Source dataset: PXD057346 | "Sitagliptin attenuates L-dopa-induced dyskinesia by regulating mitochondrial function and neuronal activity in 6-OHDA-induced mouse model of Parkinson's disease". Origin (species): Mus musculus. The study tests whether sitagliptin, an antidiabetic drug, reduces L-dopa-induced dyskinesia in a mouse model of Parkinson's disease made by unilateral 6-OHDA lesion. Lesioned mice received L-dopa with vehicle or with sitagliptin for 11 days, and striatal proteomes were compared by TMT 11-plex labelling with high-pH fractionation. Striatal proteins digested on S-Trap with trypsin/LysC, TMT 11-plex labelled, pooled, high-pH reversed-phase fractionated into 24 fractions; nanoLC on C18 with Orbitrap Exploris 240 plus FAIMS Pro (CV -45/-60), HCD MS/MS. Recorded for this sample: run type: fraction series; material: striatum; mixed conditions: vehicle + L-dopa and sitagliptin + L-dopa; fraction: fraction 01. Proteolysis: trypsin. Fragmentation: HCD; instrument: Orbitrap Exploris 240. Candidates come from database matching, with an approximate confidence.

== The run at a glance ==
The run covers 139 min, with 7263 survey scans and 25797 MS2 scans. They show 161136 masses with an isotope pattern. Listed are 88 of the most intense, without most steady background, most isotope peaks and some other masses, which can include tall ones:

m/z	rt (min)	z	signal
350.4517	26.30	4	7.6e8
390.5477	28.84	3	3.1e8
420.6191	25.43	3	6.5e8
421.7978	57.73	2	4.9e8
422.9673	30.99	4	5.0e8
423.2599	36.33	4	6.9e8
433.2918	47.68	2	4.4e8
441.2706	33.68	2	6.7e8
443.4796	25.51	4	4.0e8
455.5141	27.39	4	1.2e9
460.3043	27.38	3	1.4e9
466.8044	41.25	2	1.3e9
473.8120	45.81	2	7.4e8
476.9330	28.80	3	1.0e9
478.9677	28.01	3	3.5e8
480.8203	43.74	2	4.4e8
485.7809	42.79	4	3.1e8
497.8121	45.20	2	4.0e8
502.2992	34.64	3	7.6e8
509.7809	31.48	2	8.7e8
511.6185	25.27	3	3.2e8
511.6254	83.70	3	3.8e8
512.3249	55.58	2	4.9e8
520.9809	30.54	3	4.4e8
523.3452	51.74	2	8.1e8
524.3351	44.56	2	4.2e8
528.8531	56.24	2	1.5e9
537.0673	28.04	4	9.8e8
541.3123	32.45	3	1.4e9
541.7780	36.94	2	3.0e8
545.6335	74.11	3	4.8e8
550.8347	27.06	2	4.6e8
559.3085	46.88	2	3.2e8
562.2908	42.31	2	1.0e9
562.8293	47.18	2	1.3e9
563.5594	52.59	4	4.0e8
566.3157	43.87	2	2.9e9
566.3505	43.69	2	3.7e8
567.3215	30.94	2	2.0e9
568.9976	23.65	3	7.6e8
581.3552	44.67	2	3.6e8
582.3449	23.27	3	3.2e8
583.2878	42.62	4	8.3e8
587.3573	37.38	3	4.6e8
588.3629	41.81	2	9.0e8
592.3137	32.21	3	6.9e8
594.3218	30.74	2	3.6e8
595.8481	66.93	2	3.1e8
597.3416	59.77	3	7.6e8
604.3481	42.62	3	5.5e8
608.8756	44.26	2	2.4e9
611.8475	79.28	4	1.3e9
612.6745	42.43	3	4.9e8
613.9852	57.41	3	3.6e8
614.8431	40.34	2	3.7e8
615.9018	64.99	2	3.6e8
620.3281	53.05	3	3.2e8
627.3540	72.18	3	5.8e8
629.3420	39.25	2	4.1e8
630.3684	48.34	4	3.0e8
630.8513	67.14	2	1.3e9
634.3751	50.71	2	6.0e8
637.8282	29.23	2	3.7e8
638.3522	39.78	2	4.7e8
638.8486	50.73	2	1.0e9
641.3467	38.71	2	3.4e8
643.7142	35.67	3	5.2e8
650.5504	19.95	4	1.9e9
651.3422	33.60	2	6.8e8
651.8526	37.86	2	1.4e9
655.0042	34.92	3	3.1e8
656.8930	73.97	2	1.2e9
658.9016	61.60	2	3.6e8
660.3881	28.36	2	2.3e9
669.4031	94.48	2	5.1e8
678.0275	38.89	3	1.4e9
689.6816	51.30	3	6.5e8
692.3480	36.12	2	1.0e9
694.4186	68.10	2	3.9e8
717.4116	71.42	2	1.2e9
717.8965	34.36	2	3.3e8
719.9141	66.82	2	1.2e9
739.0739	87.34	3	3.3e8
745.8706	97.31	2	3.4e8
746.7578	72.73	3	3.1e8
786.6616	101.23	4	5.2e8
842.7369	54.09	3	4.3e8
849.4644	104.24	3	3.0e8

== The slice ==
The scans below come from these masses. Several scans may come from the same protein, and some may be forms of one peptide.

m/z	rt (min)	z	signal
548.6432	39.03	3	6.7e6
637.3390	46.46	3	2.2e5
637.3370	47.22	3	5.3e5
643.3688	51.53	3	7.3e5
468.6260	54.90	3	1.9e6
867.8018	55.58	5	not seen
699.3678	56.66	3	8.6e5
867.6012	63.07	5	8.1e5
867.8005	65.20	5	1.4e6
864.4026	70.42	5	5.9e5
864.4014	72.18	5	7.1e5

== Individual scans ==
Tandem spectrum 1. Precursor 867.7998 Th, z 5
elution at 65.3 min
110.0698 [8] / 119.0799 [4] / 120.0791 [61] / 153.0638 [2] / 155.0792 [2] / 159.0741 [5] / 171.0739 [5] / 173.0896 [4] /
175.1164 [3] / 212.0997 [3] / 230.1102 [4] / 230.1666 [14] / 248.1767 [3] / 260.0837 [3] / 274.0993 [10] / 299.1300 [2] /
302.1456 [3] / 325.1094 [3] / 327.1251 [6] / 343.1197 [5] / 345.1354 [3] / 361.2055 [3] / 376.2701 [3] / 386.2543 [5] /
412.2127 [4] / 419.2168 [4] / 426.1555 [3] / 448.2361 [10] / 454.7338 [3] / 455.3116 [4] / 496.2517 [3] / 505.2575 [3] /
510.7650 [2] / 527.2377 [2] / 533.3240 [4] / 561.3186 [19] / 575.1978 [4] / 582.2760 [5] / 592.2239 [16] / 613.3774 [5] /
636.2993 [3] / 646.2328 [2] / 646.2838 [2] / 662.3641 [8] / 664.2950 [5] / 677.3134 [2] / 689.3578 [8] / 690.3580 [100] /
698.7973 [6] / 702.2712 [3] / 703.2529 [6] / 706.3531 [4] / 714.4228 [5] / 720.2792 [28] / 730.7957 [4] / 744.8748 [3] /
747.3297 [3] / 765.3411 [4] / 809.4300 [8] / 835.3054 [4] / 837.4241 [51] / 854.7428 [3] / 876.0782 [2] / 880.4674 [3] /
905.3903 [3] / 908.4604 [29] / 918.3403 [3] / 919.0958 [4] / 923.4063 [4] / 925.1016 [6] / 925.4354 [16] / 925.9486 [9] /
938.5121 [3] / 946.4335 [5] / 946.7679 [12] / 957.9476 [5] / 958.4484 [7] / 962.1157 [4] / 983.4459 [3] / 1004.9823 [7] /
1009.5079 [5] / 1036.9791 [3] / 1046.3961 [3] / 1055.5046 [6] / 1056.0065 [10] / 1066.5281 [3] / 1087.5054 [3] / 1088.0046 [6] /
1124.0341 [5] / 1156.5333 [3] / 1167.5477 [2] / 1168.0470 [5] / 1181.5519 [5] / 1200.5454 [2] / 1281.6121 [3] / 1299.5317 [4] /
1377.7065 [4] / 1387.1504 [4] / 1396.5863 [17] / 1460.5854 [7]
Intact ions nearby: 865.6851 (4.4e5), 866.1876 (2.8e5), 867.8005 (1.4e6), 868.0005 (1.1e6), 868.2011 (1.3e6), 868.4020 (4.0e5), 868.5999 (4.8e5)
Ranking:
1) [TMT6plex]-MSLEFATGDSTQPN[Deamidated]GGLSHTGTPK[TMT6plex]PPGVQM[Oxidation]DQPC[Carbamidomethyl]C[Carbamidomethyl]R selected as M+1	moderate, 75%
2) [TMT6plex]-MSLEFATGDSTQ[Deamidated]PN[Deamidated]GGLSHTGTPK[TMT6plex]PPGVQM[Oxidation]DQPC[Carbamidomethyl]C[Carbamidomethyl]R	very low, 5%
3) anything else	very low, 20%
Protein: Endophilin-A1 (Sh3gl2, Q62420), if the peptide is right
Ion assignments under the best match: 175.1164 y1 | 592.2239 y4 | 720.2792 y5 | 835.3054 y6 | 1460.5854 y12 | 730.7957 y12++ | 957.9476 y14++ | 1036.9791 y16++ | 1087.5054 y17++ | 946.4335 y24+++ | 361.2055 b1 | 448.2361 b2 | 561.3186 b3 | 690.3580 b4 | 837.4241 b5 | 908.4604 b6 | 1009.5079 b7 | 1066.5281 b8 | 1181.5519 b9 | 575.1978 y4-NH3 | 703.2529 y5-NH3 | 918.3403 y7-CH4SO | 1046.3961 y8-CH4SO | 1299.5317 y11-CH4SO | 1396.5863 y12-CH4SO | 698.7973 y12-CH4SO++ | 925.9486 y14-CH4SO++ | 1004.9823 y16-CH4SO++ | 1055.5046 y17-CH4SO++ | 533.3240 a3 | 662.3641 a4 | 809.4300 a5 | 880.4674 a6 | 155.0792 int. PG | 159.0741 int. TG | 173.0896 int. AT | 212.0997 int. TQ-H2O | 230.1102 int. TQ | 260.0837 int. GDS | 274.0993 int. TGD | 327.1251 int. PN[Deamidated]GG | 345.1354 int. ATGD | 455.3116 int. PK[TMT6plex] | 527.2377 int. PN[Deamidated]GGLS | 613.3774 int. GTPK[TMT6plex] | 110.0698 immonium H | 120.0791 immonium F | 230.1666 whole tag | 946.7679 y24+++ isotope | 958.4484 y14++ isotope | 1056.0065 y17-CH4SO++ isotope | 1088.0046 y17++ isotope

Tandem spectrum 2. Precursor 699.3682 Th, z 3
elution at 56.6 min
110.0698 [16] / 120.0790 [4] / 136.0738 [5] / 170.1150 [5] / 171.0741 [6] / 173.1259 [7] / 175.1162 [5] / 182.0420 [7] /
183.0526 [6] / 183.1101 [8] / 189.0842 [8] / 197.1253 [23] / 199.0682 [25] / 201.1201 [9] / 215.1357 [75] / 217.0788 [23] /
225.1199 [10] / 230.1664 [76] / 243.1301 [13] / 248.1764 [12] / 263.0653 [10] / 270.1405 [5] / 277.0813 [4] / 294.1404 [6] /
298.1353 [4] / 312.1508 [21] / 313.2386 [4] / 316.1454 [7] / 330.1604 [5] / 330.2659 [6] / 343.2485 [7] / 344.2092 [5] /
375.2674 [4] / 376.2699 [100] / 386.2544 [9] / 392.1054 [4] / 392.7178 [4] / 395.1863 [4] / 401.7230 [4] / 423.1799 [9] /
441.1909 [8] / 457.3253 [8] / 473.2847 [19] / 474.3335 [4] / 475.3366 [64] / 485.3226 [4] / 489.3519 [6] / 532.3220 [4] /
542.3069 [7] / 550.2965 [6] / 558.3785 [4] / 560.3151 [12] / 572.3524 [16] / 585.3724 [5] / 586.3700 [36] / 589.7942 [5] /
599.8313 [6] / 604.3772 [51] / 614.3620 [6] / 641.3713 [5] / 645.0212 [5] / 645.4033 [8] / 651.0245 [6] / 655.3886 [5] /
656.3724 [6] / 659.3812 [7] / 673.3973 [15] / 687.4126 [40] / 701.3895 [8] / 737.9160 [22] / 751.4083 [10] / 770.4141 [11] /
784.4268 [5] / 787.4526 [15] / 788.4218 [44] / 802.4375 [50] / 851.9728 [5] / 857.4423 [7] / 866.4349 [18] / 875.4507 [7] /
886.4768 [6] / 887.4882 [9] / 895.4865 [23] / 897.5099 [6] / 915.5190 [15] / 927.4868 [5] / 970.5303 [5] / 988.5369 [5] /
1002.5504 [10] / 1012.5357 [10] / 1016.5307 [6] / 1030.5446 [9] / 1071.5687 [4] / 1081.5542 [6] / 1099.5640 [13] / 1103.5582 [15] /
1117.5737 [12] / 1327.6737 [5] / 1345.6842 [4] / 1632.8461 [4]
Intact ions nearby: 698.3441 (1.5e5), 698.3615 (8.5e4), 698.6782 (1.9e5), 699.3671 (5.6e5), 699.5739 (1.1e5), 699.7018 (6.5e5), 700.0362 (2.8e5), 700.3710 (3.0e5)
Ranking:
1) ELSEVK[TMT6plex]DSLDM[Oxidation]EVK[TMT6plex]	very high, 99%
Protein: Endophilin-A1 (Sh3gl2, Q62420)
Ion assignments: 376.2699 y1 | 475.3366 y2 | 604.3772 y3 | 751.4083 y4 | 866.4349 y5 | 927.4868 y12++ | 243.1301 b2 | 330.1604 b3 | 915.5190 b6 | 1030.5446 b7 | 1117.5737 b8 | 1345.6842 b10 | 457.3253 y2-H2O | 586.3700 y3-H2O | 687.4126 y4-CH4SO | 802.4375 y5-CH4SO | 875.4507 y11-NH3++ | 895.4865 y12-CH4SO++ | 225.1199 b2-H2O | 312.1508 b3-H2O | 441.1909 b4-H2O | 897.5099 b6-H2O | 1012.5357 b7-H2O | 1099.5640 b8-H2O | 1327.6737 b10-H2O | 215.1357 a2 | 1002.5504 a7 | 298.1353 int. SEV-H2O | 316.1454 int. SEV | 392.1054 int. DM[Oxidation]E | 542.3069 int. K[TMT6plex]DS-H2O | 560.3151 int. K[TMT6plex]DS | 572.3524 int. VK[TMT6plex]D | 659.3812 int. VK[TMT6plex]DS | 673.3973 int. SEVK[TMT6plex] | 701.3895 int. EVK[TMT6plex]D | 230.1664 whole tag

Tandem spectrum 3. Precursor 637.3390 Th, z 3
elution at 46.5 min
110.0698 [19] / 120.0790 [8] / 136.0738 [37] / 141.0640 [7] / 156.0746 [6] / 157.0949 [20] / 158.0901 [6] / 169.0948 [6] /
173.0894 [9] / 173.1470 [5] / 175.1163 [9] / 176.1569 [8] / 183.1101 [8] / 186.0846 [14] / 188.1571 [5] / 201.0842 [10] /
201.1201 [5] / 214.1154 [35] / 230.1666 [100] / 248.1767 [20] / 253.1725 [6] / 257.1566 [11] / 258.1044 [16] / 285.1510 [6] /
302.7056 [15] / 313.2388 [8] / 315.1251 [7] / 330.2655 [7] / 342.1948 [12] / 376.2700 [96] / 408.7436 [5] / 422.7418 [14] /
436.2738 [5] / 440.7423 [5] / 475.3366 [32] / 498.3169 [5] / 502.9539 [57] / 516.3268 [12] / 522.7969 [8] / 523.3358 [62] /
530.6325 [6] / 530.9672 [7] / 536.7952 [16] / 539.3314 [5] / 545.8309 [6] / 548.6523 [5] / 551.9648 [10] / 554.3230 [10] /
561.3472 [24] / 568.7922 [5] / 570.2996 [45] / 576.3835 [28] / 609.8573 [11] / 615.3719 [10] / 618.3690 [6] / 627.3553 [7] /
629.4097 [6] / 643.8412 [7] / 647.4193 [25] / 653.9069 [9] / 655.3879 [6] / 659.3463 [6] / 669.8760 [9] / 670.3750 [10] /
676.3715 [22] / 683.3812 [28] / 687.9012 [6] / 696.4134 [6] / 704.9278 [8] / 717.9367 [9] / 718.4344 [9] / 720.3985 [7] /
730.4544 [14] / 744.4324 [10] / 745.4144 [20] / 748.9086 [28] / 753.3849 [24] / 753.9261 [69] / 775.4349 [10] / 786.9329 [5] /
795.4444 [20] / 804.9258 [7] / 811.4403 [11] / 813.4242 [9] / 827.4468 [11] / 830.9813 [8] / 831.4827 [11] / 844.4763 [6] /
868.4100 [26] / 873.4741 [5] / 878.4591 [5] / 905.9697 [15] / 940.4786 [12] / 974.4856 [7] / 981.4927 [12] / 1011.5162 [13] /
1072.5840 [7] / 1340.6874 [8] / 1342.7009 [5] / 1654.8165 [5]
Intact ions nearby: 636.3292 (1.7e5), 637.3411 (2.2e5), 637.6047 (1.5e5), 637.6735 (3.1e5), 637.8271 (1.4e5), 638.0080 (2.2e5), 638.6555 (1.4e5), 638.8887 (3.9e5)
Ranking:
1) VGGAEGTK[TMT6plex]LDDDFK[TMT6plex]	very high, 99%
Protein: Endophilin-A1 (Sh3gl2, Q62420) (or a close relative)
Ion assignments: 376.2700 y1 | 523.3358 y2 | 753.3849 y4 | 868.4100 y5 | 981.4927 y6 | 669.8760 y7++ | 720.3985 y8++ | 748.9086 y9++ | 813.4242 y10++ | 905.9697 y13++ | 157.0949 b2 | 214.1154 b3 | 285.1510 b4 | 257.1566 a4 | 186.0846 int. GGA | 258.1044 int. GAE | 315.1251 int. GGAE | 498.3169 int. GTK[TMT6plex]-H2O | 516.3268 int. GTK[TMT6plex] | 629.4097 int. GTK[TMT6plex]L | 120.0790 immonium F | 230.1666 whole tag | 670.3750 y7++ isotope

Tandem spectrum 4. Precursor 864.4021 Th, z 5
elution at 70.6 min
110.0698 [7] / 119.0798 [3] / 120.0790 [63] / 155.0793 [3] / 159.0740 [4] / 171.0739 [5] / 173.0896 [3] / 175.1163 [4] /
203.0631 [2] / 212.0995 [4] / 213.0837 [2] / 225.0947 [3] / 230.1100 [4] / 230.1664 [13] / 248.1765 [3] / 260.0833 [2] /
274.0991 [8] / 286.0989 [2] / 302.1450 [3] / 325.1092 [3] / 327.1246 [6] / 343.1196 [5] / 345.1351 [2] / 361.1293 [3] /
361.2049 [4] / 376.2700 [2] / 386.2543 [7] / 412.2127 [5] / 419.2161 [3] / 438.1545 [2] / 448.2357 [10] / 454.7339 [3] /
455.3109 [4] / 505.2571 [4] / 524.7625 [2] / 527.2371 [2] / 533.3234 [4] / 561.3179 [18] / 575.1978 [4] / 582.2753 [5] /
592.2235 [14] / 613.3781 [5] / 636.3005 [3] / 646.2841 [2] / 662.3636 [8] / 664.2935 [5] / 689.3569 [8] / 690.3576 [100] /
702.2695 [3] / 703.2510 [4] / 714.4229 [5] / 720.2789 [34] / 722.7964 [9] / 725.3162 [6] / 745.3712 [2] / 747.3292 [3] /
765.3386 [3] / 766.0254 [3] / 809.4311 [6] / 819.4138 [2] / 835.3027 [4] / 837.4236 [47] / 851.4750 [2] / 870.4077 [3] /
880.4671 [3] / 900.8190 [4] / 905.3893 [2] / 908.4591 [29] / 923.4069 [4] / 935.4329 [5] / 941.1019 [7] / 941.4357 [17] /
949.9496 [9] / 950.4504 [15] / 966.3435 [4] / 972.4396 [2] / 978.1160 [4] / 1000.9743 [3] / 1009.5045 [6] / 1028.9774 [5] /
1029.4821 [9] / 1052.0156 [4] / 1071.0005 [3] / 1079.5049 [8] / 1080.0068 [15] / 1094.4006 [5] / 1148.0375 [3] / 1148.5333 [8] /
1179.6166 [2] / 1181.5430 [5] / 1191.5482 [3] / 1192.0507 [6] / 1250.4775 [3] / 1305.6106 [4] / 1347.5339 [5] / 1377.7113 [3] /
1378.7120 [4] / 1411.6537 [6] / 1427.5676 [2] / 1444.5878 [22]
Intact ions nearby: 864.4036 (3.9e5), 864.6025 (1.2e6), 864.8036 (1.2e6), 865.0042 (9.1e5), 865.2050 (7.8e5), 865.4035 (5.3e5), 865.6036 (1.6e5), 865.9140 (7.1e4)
Ranking:
1) [TMT6plex]-MSLEFATGDSTQPN[Deamidated]GGLSHTGTPK[TMT6plex]PPGVQMDQPC[Carbamidomethyl]C[Carbamidomethyl]R	moderate, 80%
2) anything else	very low, 20%
Protein: Endophilin-A1 (Sh3gl2, Q62420), if the peptide is right
Ion assignments: 175.1163 y1 | 592.2235 y4 | 720.2789 y5 | 835.3027 y6 | 966.3435 y7 | 1094.4006 y8 | 1250.4775 y10 | 1347.5339 y11 | 1444.5878 y12 | 722.7964 y12++ | 949.9496 y14++ | 1028.9774 y16++ | 1079.5049 y17++ | 1148.0375 y18++ | 1191.5482 y19++ | 870.4077 y22+++ | 941.1019 y24+++ | 361.2049 b1 | 448.2357 b2 | 561.3179 b3 | 690.3576 b4 | 837.4236 b5 | 908.4591 b6 | 1009.5045 b7 | 1181.5430 b9 | 575.1978 y4-NH3 | 703.2510 y5-NH3 | 1427.5676 y12-NH3 | 941.4357 y14-NH3++ | 1071.0005 y17-NH3++ | 819.4138 b5-H2O | 533.3234 a3 | 662.3636 a4 | 809.4311 a5 | 880.4671 a6 | 155.0793 int. PG | 159.0740 int. TG | 173.0896 int. AT | 203.0631 int. DS | 212.0995 int. TQ-H2O | 213.0837 int. PN[Deamidated] | 225.0947 int. SH | 230.1100 int. TQ | 260.0833 int. GDS | 274.0991 int. TGD | 327.1246 int. PN[Deamidated]GG | 345.1351 int. ATGD | 361.1293 int. TGDS | 455.3109 int. PK[TMT6plex] | 527.2371 int. PN[Deamidated]GGLS | 613.3781 int. GTPK[TMT6plex] | 110.0698 immonium H | 120.0790 immonium F | 230.1664 whole tag | 950.4504 y14++ isotope | 1029.4821 y16++ isotope | 1080.0068 y17++ isotope | 1148.5333 y18++ isotope | 1192.0507 y19++ isotope

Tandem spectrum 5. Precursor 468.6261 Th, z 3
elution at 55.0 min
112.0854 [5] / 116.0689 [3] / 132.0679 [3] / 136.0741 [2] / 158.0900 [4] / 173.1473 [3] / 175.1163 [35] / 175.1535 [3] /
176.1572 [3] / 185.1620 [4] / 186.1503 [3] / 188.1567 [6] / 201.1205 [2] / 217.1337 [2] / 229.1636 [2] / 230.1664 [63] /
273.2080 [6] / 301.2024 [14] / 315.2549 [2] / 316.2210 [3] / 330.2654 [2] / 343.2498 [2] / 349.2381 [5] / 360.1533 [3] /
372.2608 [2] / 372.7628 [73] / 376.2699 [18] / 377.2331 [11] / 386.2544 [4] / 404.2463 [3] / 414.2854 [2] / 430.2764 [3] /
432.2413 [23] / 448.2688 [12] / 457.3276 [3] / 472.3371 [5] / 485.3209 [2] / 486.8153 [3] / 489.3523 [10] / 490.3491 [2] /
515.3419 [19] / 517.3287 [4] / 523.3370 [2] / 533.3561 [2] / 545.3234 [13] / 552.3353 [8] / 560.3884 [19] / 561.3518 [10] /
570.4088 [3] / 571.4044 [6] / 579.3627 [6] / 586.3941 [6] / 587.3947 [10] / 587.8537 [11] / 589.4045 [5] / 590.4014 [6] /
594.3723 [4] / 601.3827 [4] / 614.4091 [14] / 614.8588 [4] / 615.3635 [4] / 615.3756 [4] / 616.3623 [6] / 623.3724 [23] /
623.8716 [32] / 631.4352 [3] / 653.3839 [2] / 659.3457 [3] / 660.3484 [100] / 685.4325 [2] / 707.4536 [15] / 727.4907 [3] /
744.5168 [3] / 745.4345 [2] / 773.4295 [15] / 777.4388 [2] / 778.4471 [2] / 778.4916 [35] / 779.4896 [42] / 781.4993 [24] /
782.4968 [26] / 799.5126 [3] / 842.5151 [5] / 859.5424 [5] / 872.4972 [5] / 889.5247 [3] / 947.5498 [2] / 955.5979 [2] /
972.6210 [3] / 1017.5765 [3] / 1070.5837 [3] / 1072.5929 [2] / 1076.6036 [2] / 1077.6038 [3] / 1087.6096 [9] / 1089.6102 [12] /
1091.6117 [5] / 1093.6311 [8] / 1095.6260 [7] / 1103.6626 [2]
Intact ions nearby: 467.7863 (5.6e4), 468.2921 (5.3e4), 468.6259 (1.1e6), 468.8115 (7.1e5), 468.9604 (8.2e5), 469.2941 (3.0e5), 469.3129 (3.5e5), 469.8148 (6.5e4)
Ranking:
1) [TMT6plex]-AMLDIVK[TMT6plex]R	very high, 99%
Protein: Metabotropic glutamate receptor 1 (Grm1, P97772)
Ion assignments: 175.1163 y1 | 631.4352 y3 | 316.2210 y3++ | 744.5168 y4 | 372.7628 y4++ | 859.5424 y5 | 430.2764 y5++ | 972.6210 y6 | 486.8153 y6++ | 1103.6626 y7 | 552.3353 y7++ | 301.2024 b1 | 432.2413 b2 | 545.3234 b3 | 660.3484 b4 | 773.4295 b5 | 872.4972 b6 | 615.3756 b7++ | 158.0900 y1-NH3 | 515.3419 y2-NH3 | 614.4091 y3-NH3 | 727.4907 y4-NH3 | 842.5151 y5-NH3 | 955.5979 y6-NH3 | 273.2080 a1 | 404.2463 a2 | 517.3287 a3 | 745.4345 a5 | 360.1533 int. MLD | 570.4088 int. IVK[TMT6plex] | 685.4325 int. DIVK[TMT6plex] | 112.0854 immonium R-NH3 | 230.1664 whole tag

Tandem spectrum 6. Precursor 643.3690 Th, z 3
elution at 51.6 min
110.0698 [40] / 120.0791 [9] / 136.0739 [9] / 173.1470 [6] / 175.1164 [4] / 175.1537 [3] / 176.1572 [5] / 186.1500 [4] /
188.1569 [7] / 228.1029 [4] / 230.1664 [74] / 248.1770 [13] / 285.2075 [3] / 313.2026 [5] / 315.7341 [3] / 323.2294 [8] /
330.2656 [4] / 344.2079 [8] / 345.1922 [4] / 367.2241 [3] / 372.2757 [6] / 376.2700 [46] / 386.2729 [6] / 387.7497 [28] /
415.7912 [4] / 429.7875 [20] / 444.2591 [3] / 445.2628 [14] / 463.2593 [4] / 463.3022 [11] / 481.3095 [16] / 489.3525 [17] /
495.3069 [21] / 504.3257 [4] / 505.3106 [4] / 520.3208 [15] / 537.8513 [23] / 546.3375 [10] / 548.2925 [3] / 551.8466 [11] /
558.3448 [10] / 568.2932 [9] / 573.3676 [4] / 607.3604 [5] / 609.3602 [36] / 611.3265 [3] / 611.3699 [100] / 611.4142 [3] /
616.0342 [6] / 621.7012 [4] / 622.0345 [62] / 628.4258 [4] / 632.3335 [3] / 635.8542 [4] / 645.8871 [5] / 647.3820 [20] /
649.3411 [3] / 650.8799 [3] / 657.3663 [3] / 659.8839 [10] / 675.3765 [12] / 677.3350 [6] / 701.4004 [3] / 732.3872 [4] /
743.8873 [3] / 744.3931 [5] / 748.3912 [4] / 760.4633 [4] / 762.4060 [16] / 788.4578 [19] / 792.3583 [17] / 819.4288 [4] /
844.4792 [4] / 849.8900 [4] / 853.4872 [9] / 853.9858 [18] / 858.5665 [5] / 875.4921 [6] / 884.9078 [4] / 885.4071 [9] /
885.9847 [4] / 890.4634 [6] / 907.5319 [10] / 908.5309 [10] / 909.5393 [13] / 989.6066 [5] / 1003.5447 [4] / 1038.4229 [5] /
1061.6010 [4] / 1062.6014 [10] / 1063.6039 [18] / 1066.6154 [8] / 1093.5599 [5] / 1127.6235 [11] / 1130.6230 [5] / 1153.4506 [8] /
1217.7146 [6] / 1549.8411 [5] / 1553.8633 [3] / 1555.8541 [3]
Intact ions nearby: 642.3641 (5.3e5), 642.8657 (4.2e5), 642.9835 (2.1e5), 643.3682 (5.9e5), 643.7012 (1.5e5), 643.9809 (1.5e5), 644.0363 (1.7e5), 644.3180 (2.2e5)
Ranking:
1) [TMT6plex]-AK[TMT6plex]LSMIN[Deamidated]TM[Oxidation]SK[TMT6plex]	very high, 99%
Protein: Endophilin-A1 (Sh3gl2, Q62420)
Ion assignments: 376.2700 y1 | 463.3022 y2 | 386.2729 b3++ | 858.5665 b4 | 429.7875 b4++ | 989.6066 b5 | 495.3069 b5++ | 551.8466 b6++ | 1217.7146 b7 | 609.3602 b7++ | 659.8839 b8++ | 546.3375 y3-CH4SO | 647.3820 y4-CH4SO | 762.4060 y5-CH4SO | 875.4921 y6-CH4SO | 1093.5599 y8-CH4SO | 650.8799 b8-H2O++ | 622.0345 parent-CH4SO+++ | 230.1664 whole tag

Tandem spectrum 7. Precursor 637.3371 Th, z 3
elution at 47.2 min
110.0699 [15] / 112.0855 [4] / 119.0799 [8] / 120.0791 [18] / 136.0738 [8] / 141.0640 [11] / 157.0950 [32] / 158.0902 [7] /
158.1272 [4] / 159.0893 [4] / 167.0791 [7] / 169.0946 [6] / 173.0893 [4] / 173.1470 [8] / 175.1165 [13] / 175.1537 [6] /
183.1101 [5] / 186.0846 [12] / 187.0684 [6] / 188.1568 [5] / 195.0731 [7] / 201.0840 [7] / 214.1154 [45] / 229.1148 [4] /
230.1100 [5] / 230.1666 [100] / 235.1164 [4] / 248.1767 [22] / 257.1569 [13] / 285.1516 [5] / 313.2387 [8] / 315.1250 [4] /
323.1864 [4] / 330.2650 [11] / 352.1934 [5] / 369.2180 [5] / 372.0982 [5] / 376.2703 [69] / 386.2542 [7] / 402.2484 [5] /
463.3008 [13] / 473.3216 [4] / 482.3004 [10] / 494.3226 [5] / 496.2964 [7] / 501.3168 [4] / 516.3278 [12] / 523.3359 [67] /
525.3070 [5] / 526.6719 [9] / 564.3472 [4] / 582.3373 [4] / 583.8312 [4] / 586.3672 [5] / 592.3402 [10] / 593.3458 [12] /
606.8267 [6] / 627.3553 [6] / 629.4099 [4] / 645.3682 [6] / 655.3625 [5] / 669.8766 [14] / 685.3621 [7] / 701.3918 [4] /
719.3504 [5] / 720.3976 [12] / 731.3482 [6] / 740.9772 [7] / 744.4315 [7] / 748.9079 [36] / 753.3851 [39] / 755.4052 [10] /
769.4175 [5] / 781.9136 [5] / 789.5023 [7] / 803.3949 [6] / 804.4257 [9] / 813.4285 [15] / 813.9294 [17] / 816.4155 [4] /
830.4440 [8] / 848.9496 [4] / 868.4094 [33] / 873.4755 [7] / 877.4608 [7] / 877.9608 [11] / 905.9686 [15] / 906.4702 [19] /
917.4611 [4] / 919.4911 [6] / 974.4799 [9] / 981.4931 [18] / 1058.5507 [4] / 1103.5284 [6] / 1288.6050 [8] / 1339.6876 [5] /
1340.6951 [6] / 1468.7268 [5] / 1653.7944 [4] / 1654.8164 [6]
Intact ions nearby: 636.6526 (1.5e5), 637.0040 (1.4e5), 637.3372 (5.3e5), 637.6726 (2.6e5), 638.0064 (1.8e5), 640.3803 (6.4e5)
Same precursor as scan 3. The peaks in common include that scan's y4, y5, y6, y7++, y8++, y9++, y10++ and y13++.
Ranking:
1) VGGAEGTK[TMT6plex]LDDDFK[TMT6plex]	very high, 99%
Protein: Endophilin-A1 (Sh3gl2, Q62420) (or a close relative)
Ion assignments: 376.2703 y1 | 523.3359 y2 | 753.3851 y4 | 868.4094 y5 | 981.4931 y6 | 669.8766 y7++ | 720.3976 y8++ | 748.9079 y9++ | 813.4285 y10++ | 848.9496 y11++ | 877.4608 y12++ | 905.9686 y13++ | 157.0950 b2 | 214.1154 b3 | 285.1516 b4 | 804.4257 y10-H2O++ | 257.1569 a4 | 186.0846 int. GGA | 315.1250 int. GGAE | 516.3278 int. GTK[TMT6plex] | 586.3672 int. K[TMT6plex]LD | 629.4099 int. GTK[TMT6plex]L | 645.3682 int. EGTK[TMT6plex] | 701.3918 int. K[TMT6plex]LDD | 120.0791 immonium F | 230.1666 whole tag | 813.9294 y10++ isotope | 877.9608 y12++ isotope | 906.4702 y13++ isotope

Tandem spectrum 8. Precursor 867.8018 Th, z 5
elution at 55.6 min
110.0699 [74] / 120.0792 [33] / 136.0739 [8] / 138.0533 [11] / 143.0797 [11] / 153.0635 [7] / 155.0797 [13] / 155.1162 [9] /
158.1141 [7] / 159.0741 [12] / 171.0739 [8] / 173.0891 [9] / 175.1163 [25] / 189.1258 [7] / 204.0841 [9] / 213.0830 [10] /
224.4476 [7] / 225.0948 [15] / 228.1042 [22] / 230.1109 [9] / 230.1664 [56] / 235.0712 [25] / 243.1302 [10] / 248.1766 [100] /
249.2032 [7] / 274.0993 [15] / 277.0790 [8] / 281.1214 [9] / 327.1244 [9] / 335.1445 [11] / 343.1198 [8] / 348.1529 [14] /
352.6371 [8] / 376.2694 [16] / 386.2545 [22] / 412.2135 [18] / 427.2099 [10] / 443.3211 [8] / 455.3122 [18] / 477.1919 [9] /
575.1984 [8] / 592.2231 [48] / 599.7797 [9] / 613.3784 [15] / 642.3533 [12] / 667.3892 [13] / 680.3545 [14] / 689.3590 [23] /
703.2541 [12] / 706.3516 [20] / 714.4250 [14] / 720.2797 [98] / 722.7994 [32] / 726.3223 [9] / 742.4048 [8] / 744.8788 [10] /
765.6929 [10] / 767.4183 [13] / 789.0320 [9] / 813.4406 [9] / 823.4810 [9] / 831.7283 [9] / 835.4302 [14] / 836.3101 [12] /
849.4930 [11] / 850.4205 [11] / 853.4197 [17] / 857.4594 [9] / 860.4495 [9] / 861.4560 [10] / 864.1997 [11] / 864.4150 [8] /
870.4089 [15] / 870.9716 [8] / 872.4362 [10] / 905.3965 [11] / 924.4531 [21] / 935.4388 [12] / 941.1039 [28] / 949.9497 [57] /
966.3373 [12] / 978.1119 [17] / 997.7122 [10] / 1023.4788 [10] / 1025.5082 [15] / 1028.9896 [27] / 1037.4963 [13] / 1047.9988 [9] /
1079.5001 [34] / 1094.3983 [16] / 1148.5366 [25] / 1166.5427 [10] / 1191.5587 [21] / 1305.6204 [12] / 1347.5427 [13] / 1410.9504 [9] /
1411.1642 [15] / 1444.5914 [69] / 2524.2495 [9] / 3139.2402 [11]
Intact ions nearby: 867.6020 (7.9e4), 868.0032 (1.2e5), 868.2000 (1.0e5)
Ranking:
1) [TMT6plex]-M[Oxidation]SLEFATGDSTQPN[Deamidated]GGLSHTGTPK[TMT6plex]PPGVQMDQPC[Carbamidomethyl]C[Carbamidomethyl]R selected as M+1	high, 85%
2) anything else	very low, 15%
Protein: Endophilin-A1 (Sh3gl2, Q62420)
Ion assignments: 175.1163 y1 | 335.1445 y2 | 592.2231 y4 | 720.2797 y5 | 966.3373 y7 | 1094.3983 y8 | 1347.5427 y11 | 1444.5914 y12 | 722.7994 y12++ | 949.9497 y14++ | 1028.9896 y16++ | 1079.5001 y17++ | 765.6929 y18+++ | 1191.5587 y19++ | 870.4089 y22+++ | 1411.1642 y24++ | 941.1039 y24+++ | 706.3516 b4 | 853.4197 b5 | 924.4531 b6 | 1025.5082 b7 | 575.1984 y4-NH3 | 703.2541 y5-NH3 | 642.3533 b4-CH4SO | 864.1997 parent-NH3^5 | 155.0797 int. PG | 159.0741 int. TG | 173.0891 int. AT | 213.0830 int. PN[Deamidated] | 225.0948 int. SH | 230.1109 int. TQ | 243.1302 int. LE | 274.0993 int. TGD | 327.1244 int. PN[Deamidated]GG | 348.1529 int. EFA | 455.3122 int. PK[TMT6plex] | 613.3784 int. GTPK[TMT6plex] | 110.0699 immonium H | 120.0792 immonium F | 230.1664 whole tag

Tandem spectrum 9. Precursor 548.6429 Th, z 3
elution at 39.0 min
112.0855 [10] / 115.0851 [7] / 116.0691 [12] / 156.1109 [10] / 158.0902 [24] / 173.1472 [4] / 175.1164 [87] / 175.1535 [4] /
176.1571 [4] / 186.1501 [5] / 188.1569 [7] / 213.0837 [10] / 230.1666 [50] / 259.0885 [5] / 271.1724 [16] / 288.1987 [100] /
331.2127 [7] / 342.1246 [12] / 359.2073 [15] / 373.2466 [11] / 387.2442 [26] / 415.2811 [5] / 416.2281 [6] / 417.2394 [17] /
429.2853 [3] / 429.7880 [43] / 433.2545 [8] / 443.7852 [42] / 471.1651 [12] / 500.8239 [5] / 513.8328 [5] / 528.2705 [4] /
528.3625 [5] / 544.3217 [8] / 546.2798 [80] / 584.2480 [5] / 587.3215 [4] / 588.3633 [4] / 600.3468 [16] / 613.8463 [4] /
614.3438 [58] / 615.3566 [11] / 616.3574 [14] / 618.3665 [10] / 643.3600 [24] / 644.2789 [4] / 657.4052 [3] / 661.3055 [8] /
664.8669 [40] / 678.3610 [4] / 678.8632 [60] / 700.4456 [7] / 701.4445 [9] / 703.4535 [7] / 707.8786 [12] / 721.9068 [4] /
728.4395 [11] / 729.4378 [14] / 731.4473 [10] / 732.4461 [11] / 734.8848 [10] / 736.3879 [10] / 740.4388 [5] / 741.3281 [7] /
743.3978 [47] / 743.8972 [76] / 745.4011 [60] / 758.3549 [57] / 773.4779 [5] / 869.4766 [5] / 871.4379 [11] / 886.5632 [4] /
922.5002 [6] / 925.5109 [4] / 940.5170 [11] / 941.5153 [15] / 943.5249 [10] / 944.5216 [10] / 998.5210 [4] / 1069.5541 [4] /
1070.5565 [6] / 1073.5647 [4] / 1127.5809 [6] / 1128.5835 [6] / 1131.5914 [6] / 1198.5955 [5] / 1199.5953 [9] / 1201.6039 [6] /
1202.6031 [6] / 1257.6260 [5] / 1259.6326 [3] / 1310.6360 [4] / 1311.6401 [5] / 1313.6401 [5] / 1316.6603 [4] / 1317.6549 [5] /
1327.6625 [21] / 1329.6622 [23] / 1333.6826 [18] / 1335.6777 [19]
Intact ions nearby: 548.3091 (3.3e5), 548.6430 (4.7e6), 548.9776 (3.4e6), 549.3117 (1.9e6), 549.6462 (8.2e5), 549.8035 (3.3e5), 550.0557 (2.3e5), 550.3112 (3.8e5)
Ranking:
1) [TMT6plex]-Q[Deamidated]GK[TMT6plex]IPDEELR	very high, 99%
Protein: Endophilin-A1 (Sh3gl2, Q62420) (or a close relative)
Ion assignments: 175.1164 y1 | 288.1987 y2 | 417.2394 y3 | 546.2798 y4 | 661.3055 y5 | 758.3549 y6 | 871.4379 y7 | 643.3600 y9++ | 359.2073 b1 | 416.2281 b2 | 773.4779 b3 | 387.2442 b3++ | 886.5632 b4 | 443.7852 b4++ | 614.3438 b7++ | 678.8632 b8++ | 158.0902 y1-NH3 | 271.1724 y2-NH3 | 528.2705 y4-H2O | 644.2789 y5-NH3 | 741.3281 y6-NH3 | 331.2127 a1 | 213.0837 int. PD | 259.0885 int. EE | 342.1246 int. PDE | 415.2811 int. GK[TMT6plex] | 471.1651 int. PDEE | 528.3625 int. GK[TMT6plex]I | 584.2480 int. PDEEL | 112.0855 immonium R-NH3 | 230.1666 whole tag

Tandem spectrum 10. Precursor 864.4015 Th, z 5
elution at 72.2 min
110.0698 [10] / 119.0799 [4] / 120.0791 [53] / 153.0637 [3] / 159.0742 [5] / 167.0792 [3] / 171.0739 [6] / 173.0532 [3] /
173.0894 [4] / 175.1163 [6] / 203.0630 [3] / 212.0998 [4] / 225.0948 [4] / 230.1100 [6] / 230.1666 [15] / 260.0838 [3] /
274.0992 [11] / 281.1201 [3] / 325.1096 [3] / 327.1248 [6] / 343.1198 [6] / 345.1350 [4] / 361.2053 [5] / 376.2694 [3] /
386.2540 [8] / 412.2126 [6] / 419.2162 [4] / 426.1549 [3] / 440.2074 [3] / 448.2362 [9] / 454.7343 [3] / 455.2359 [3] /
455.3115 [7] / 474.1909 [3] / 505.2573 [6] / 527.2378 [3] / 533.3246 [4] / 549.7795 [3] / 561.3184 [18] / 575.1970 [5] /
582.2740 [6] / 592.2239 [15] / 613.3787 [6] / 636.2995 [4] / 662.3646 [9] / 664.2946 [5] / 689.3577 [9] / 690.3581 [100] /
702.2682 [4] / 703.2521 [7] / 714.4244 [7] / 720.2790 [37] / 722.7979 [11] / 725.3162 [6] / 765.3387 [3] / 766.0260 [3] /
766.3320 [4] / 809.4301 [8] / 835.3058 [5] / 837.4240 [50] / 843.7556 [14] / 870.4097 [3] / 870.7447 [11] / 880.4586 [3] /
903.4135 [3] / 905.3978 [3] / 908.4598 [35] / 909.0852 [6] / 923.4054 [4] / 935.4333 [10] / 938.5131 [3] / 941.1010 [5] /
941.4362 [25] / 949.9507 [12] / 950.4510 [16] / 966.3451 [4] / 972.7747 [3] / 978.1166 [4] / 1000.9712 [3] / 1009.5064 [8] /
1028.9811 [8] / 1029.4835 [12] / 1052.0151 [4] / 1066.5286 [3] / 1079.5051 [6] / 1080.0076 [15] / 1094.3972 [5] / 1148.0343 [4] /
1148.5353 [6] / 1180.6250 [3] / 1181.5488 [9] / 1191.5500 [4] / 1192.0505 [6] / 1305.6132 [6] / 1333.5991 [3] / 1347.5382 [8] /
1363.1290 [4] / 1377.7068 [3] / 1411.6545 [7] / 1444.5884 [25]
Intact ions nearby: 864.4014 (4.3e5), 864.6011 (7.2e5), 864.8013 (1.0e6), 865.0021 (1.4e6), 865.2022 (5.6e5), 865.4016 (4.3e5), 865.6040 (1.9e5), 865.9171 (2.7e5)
Ranking:
1) [TMT6plex]-MSLEFATGDSTQPN[Deamidated]GGLSHTGTPK[TMT6plex]PPGVQMDQPC[Carbamidomethyl]C[Carbamidomethyl]R	high, 90%
Protein: Endophilin-A1 (Sh3gl2, Q62420)
Ion assignments: 175.1163 y1 | 592.2239 y4 | 720.2790 y5 | 835.3058 y6 | 966.3451 y7 | 1094.3972 y8 | 1347.5382 y11 | 1444.5884 y12 | 722.7979 y12++ | 949.9507 y14++ | 1028.9811 y16++ | 1079.5051 y17++ | 1148.0343 y18++ | 1191.5500 y19++ | 870.4097 y22+++ | 941.1010 y24+++ | 361.2053 b1 | 448.2362 b2 | 561.3184 b3 | 690.3581 b4 | 837.4240 b5 | 908.4598 b6 | 1009.5064 b7 | 1066.5286 b8 | 1181.5488 b9 | 575.1970 y4-NH3 | 703.2521 y5-NH3 | 941.4362 y14-NH3++ | 533.3246 a3 | 662.3646 a4 | 809.4301 a5 | 159.0742 int. TG | 173.0532 int. GD | 173.0894 int. AT | 203.0630 int. DS | 212.0998 int. TQ-H2O | 225.0948 int. SH | 230.1100 int. TQ | 260.0838 int. GDS | 274.0992 int. TGD | 327.1248 int. PN[Deamidated]GG | 345.1350 int. ATGD | 440.2074 int. PN[Deamidated]GGL | 455.3115 int. PK[TMT6plex] | 474.1909 int. VQMD | 527.2378 int. PN[Deamidated]GGLS | 613.3787 int. GTPK[TMT6plex] | 110.0698 immonium H | 120.0791 immonium F | 230.1666 whole tag | 950.4510 y14++ isotope | 1029.4835 y16++ isotope | 1080.0076 y17++ isotope | 1148.5353 y18++ isotope | 1192.0505 y19++ isotope

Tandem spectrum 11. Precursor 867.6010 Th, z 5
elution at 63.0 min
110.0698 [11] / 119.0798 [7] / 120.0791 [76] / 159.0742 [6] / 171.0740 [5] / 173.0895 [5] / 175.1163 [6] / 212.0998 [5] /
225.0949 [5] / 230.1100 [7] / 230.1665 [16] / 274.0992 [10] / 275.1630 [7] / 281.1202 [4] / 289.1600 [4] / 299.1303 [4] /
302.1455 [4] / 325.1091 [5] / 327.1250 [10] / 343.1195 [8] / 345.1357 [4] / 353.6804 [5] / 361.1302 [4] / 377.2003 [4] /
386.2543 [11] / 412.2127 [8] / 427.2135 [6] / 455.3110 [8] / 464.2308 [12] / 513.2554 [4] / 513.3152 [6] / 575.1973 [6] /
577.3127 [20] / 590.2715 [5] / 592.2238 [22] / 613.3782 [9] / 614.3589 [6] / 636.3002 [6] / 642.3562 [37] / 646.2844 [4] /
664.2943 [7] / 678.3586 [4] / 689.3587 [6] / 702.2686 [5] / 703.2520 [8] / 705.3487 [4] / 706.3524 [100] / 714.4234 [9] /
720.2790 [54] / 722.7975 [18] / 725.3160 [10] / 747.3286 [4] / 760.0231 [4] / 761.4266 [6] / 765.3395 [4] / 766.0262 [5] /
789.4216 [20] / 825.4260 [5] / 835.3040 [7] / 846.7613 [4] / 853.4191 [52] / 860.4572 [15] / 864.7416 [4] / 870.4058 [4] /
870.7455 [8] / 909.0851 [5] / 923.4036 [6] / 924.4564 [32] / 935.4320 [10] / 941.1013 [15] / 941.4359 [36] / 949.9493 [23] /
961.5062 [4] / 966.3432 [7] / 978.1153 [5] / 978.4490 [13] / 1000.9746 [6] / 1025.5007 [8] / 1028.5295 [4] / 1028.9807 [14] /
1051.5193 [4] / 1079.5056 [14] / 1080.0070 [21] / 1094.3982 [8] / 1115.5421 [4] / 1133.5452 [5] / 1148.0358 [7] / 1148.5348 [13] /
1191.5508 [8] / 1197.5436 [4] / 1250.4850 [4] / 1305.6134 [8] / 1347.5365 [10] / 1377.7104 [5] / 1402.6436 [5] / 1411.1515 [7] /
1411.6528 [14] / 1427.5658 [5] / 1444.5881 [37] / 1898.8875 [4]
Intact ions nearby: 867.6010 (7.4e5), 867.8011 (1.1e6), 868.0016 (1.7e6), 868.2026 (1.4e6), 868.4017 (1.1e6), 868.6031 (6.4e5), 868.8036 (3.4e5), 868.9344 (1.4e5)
Relative to scan 10, this peptide measures about 16.00 Da heavier. The peaks in common include scan 10's y12++, y14++, y16++, y17++, y18++, y19++, y22+++ and y24+++. Moved by the same mass: scan 10's b1 to 377.2003, b2 to 464.2308, b3 to 577.3127, b4 to 706.3524, b5 to 853.4191.
Ranking:
1) [TMT6plex]-M[Oxidation]SLEFATGDSTQPN[Deamidated]GGLSHTGTPK[TMT6plex]PPGVQMDQPC[Carbamidomethyl]C[Carbamidomethyl]R	high, 90%
Protein: Endophilin-A1 (Sh3gl2, Q62420)
Ion assignments: 175.1163 y1 | 592.2238 y4 | 720.2790 y5 | 835.3040 y6 | 966.3432 y7 | 1094.3982 y8 | 1250.4850 y10 | 1347.5365 y11 | 1444.5881 y12 | 722.7975 y12++ | 1898.8875 y14 | 949.9493 y14++ | 1028.9807 y16++ | 1079.5056 y17++ | 1148.0358 y18++ | 1191.5508 y19++ | 870.4058 y22+++ | 1411.1515 y24++ | 941.1013 y24+++ | 377.2003 b1 | 464.2308 b2 | 577.3127 b3 | 706.3524 b4 | 853.4191 b5 | 924.4564 b6 | 1025.5007 b7 | 1197.5436 b9 | 575.1973 y4-NH3 | 703.2520 y5-NH3 | 1427.5658 y12-NH3 | 941.4359 y14-NH3++ | 1402.6436 y24-NH3++ | 513.3152 b3-CH4SO | 642.3562 b4-CH4SO | 789.4216 b5-CH4SO | 860.4572 b6-CH4SO | 961.5062 b7-CH4SO | 1133.5452 b9-CH4SO | 678.3586 a4 | 825.4260 a5 | 159.0742 int. TG | 173.0895 int. AT | 212.0998 int. TQ-H2O | 225.0949 int. SH | 230.1100 int. TQ | 274.0992 int. TGD | 327.1250 int. PN[Deamidated]GG | 345.1357 int. ATGD | 361.1302 int. TGDS | 455.3110 int. PK[TMT6plex] | 613.3782 int. GTPK[TMT6plex] | 110.0698 immonium H | 120.0791 immonium F | 230.1665 whole tag | 870.7455 y22+++ isotope | 1080.0070 y17++ isotope | 1148.5348 y18++ isotope | 1411.6528 y24++ isotope

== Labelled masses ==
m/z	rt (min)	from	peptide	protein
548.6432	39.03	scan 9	[TMT6plex]-Q[Deamidated]GK[TMT6plex]IPDEELR	Sh3gl2 (or a close relative)
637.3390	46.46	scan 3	VGGAEGTK[TMT6plex]LDDDFK[TMT6plex]	Sh3gl2 (or a close relative)
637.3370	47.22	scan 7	VGGAEGTK[TMT6plex]LDDDFK[TMT6plex]	Sh3gl2 (or a close relative)
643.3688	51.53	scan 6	[TMT6plex]-AK[TMT6plex]LSMIN[Deamidated]TM[Oxidation]SK[TMT6plex]	Sh3gl2
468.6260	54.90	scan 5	[TMT6plex]-AMLDIVK[TMT6plex]R	Grm1
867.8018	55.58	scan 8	[TMT6plex]-M[Oxidation]SLEFATGDSTQPN[Deamidated]GGLSHTGTPK[TMT6plex]PPGVQMDQPC[Carbamidomethyl]C[Carbamidomethyl]R selected as M+1	Sh3gl2
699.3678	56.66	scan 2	ELSEVK[TMT6plex]DSLDM[Oxidation]EVK[TMT6plex]	Sh3gl2
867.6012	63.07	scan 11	[TMT6plex]-M[Oxidation]SLEFATGDSTQPN[Deamidated]GGLSHTGTPK[TMT6plex]PPGVQMDQPC[Carbamidomethyl]C[Carbamidomethyl]R	Sh3gl2
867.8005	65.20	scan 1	[TMT6plex]-MSLEFATGDSTQPN[Deamidated]GGLSHTGTPK[TMT6plex]PPGVQM[Oxidation]DQPC[Carbamidomethyl]C[Carbamidomethyl]R selected as M+1 (uncertain)	Sh3gl2, if the peptide is right
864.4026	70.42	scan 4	[TMT6plex]-MSLEFATGDSTQPN[Deamidated]GGLSHTGTPK[TMT6plex]PPGVQMDQPC[Carbamidomethyl]C[Carbamidomethyl]R (uncertain)	Sh3gl2, if the peptide is right
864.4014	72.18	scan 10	[TMT6plex]-MSLEFATGDSTQPN[Deamidated]GGLSHTGTPK[TMT6plex]PPGVQMDQPC[Carbamidomethyl]C[Carbamidomethyl]R	Sh3gl2

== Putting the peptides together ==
- Scans 2, 3, 6, 7, 8, 9, 10 and 11: 5 peptides of Endophilin-A1 (Sh3gl2, Q62420). These scans cover residues 21-34, 66-76, 123-136, 175-184 and 261-296 of its 352 residues. 2 of the peptides could also come from a close relative. Scans 1 and 4 may belong here too.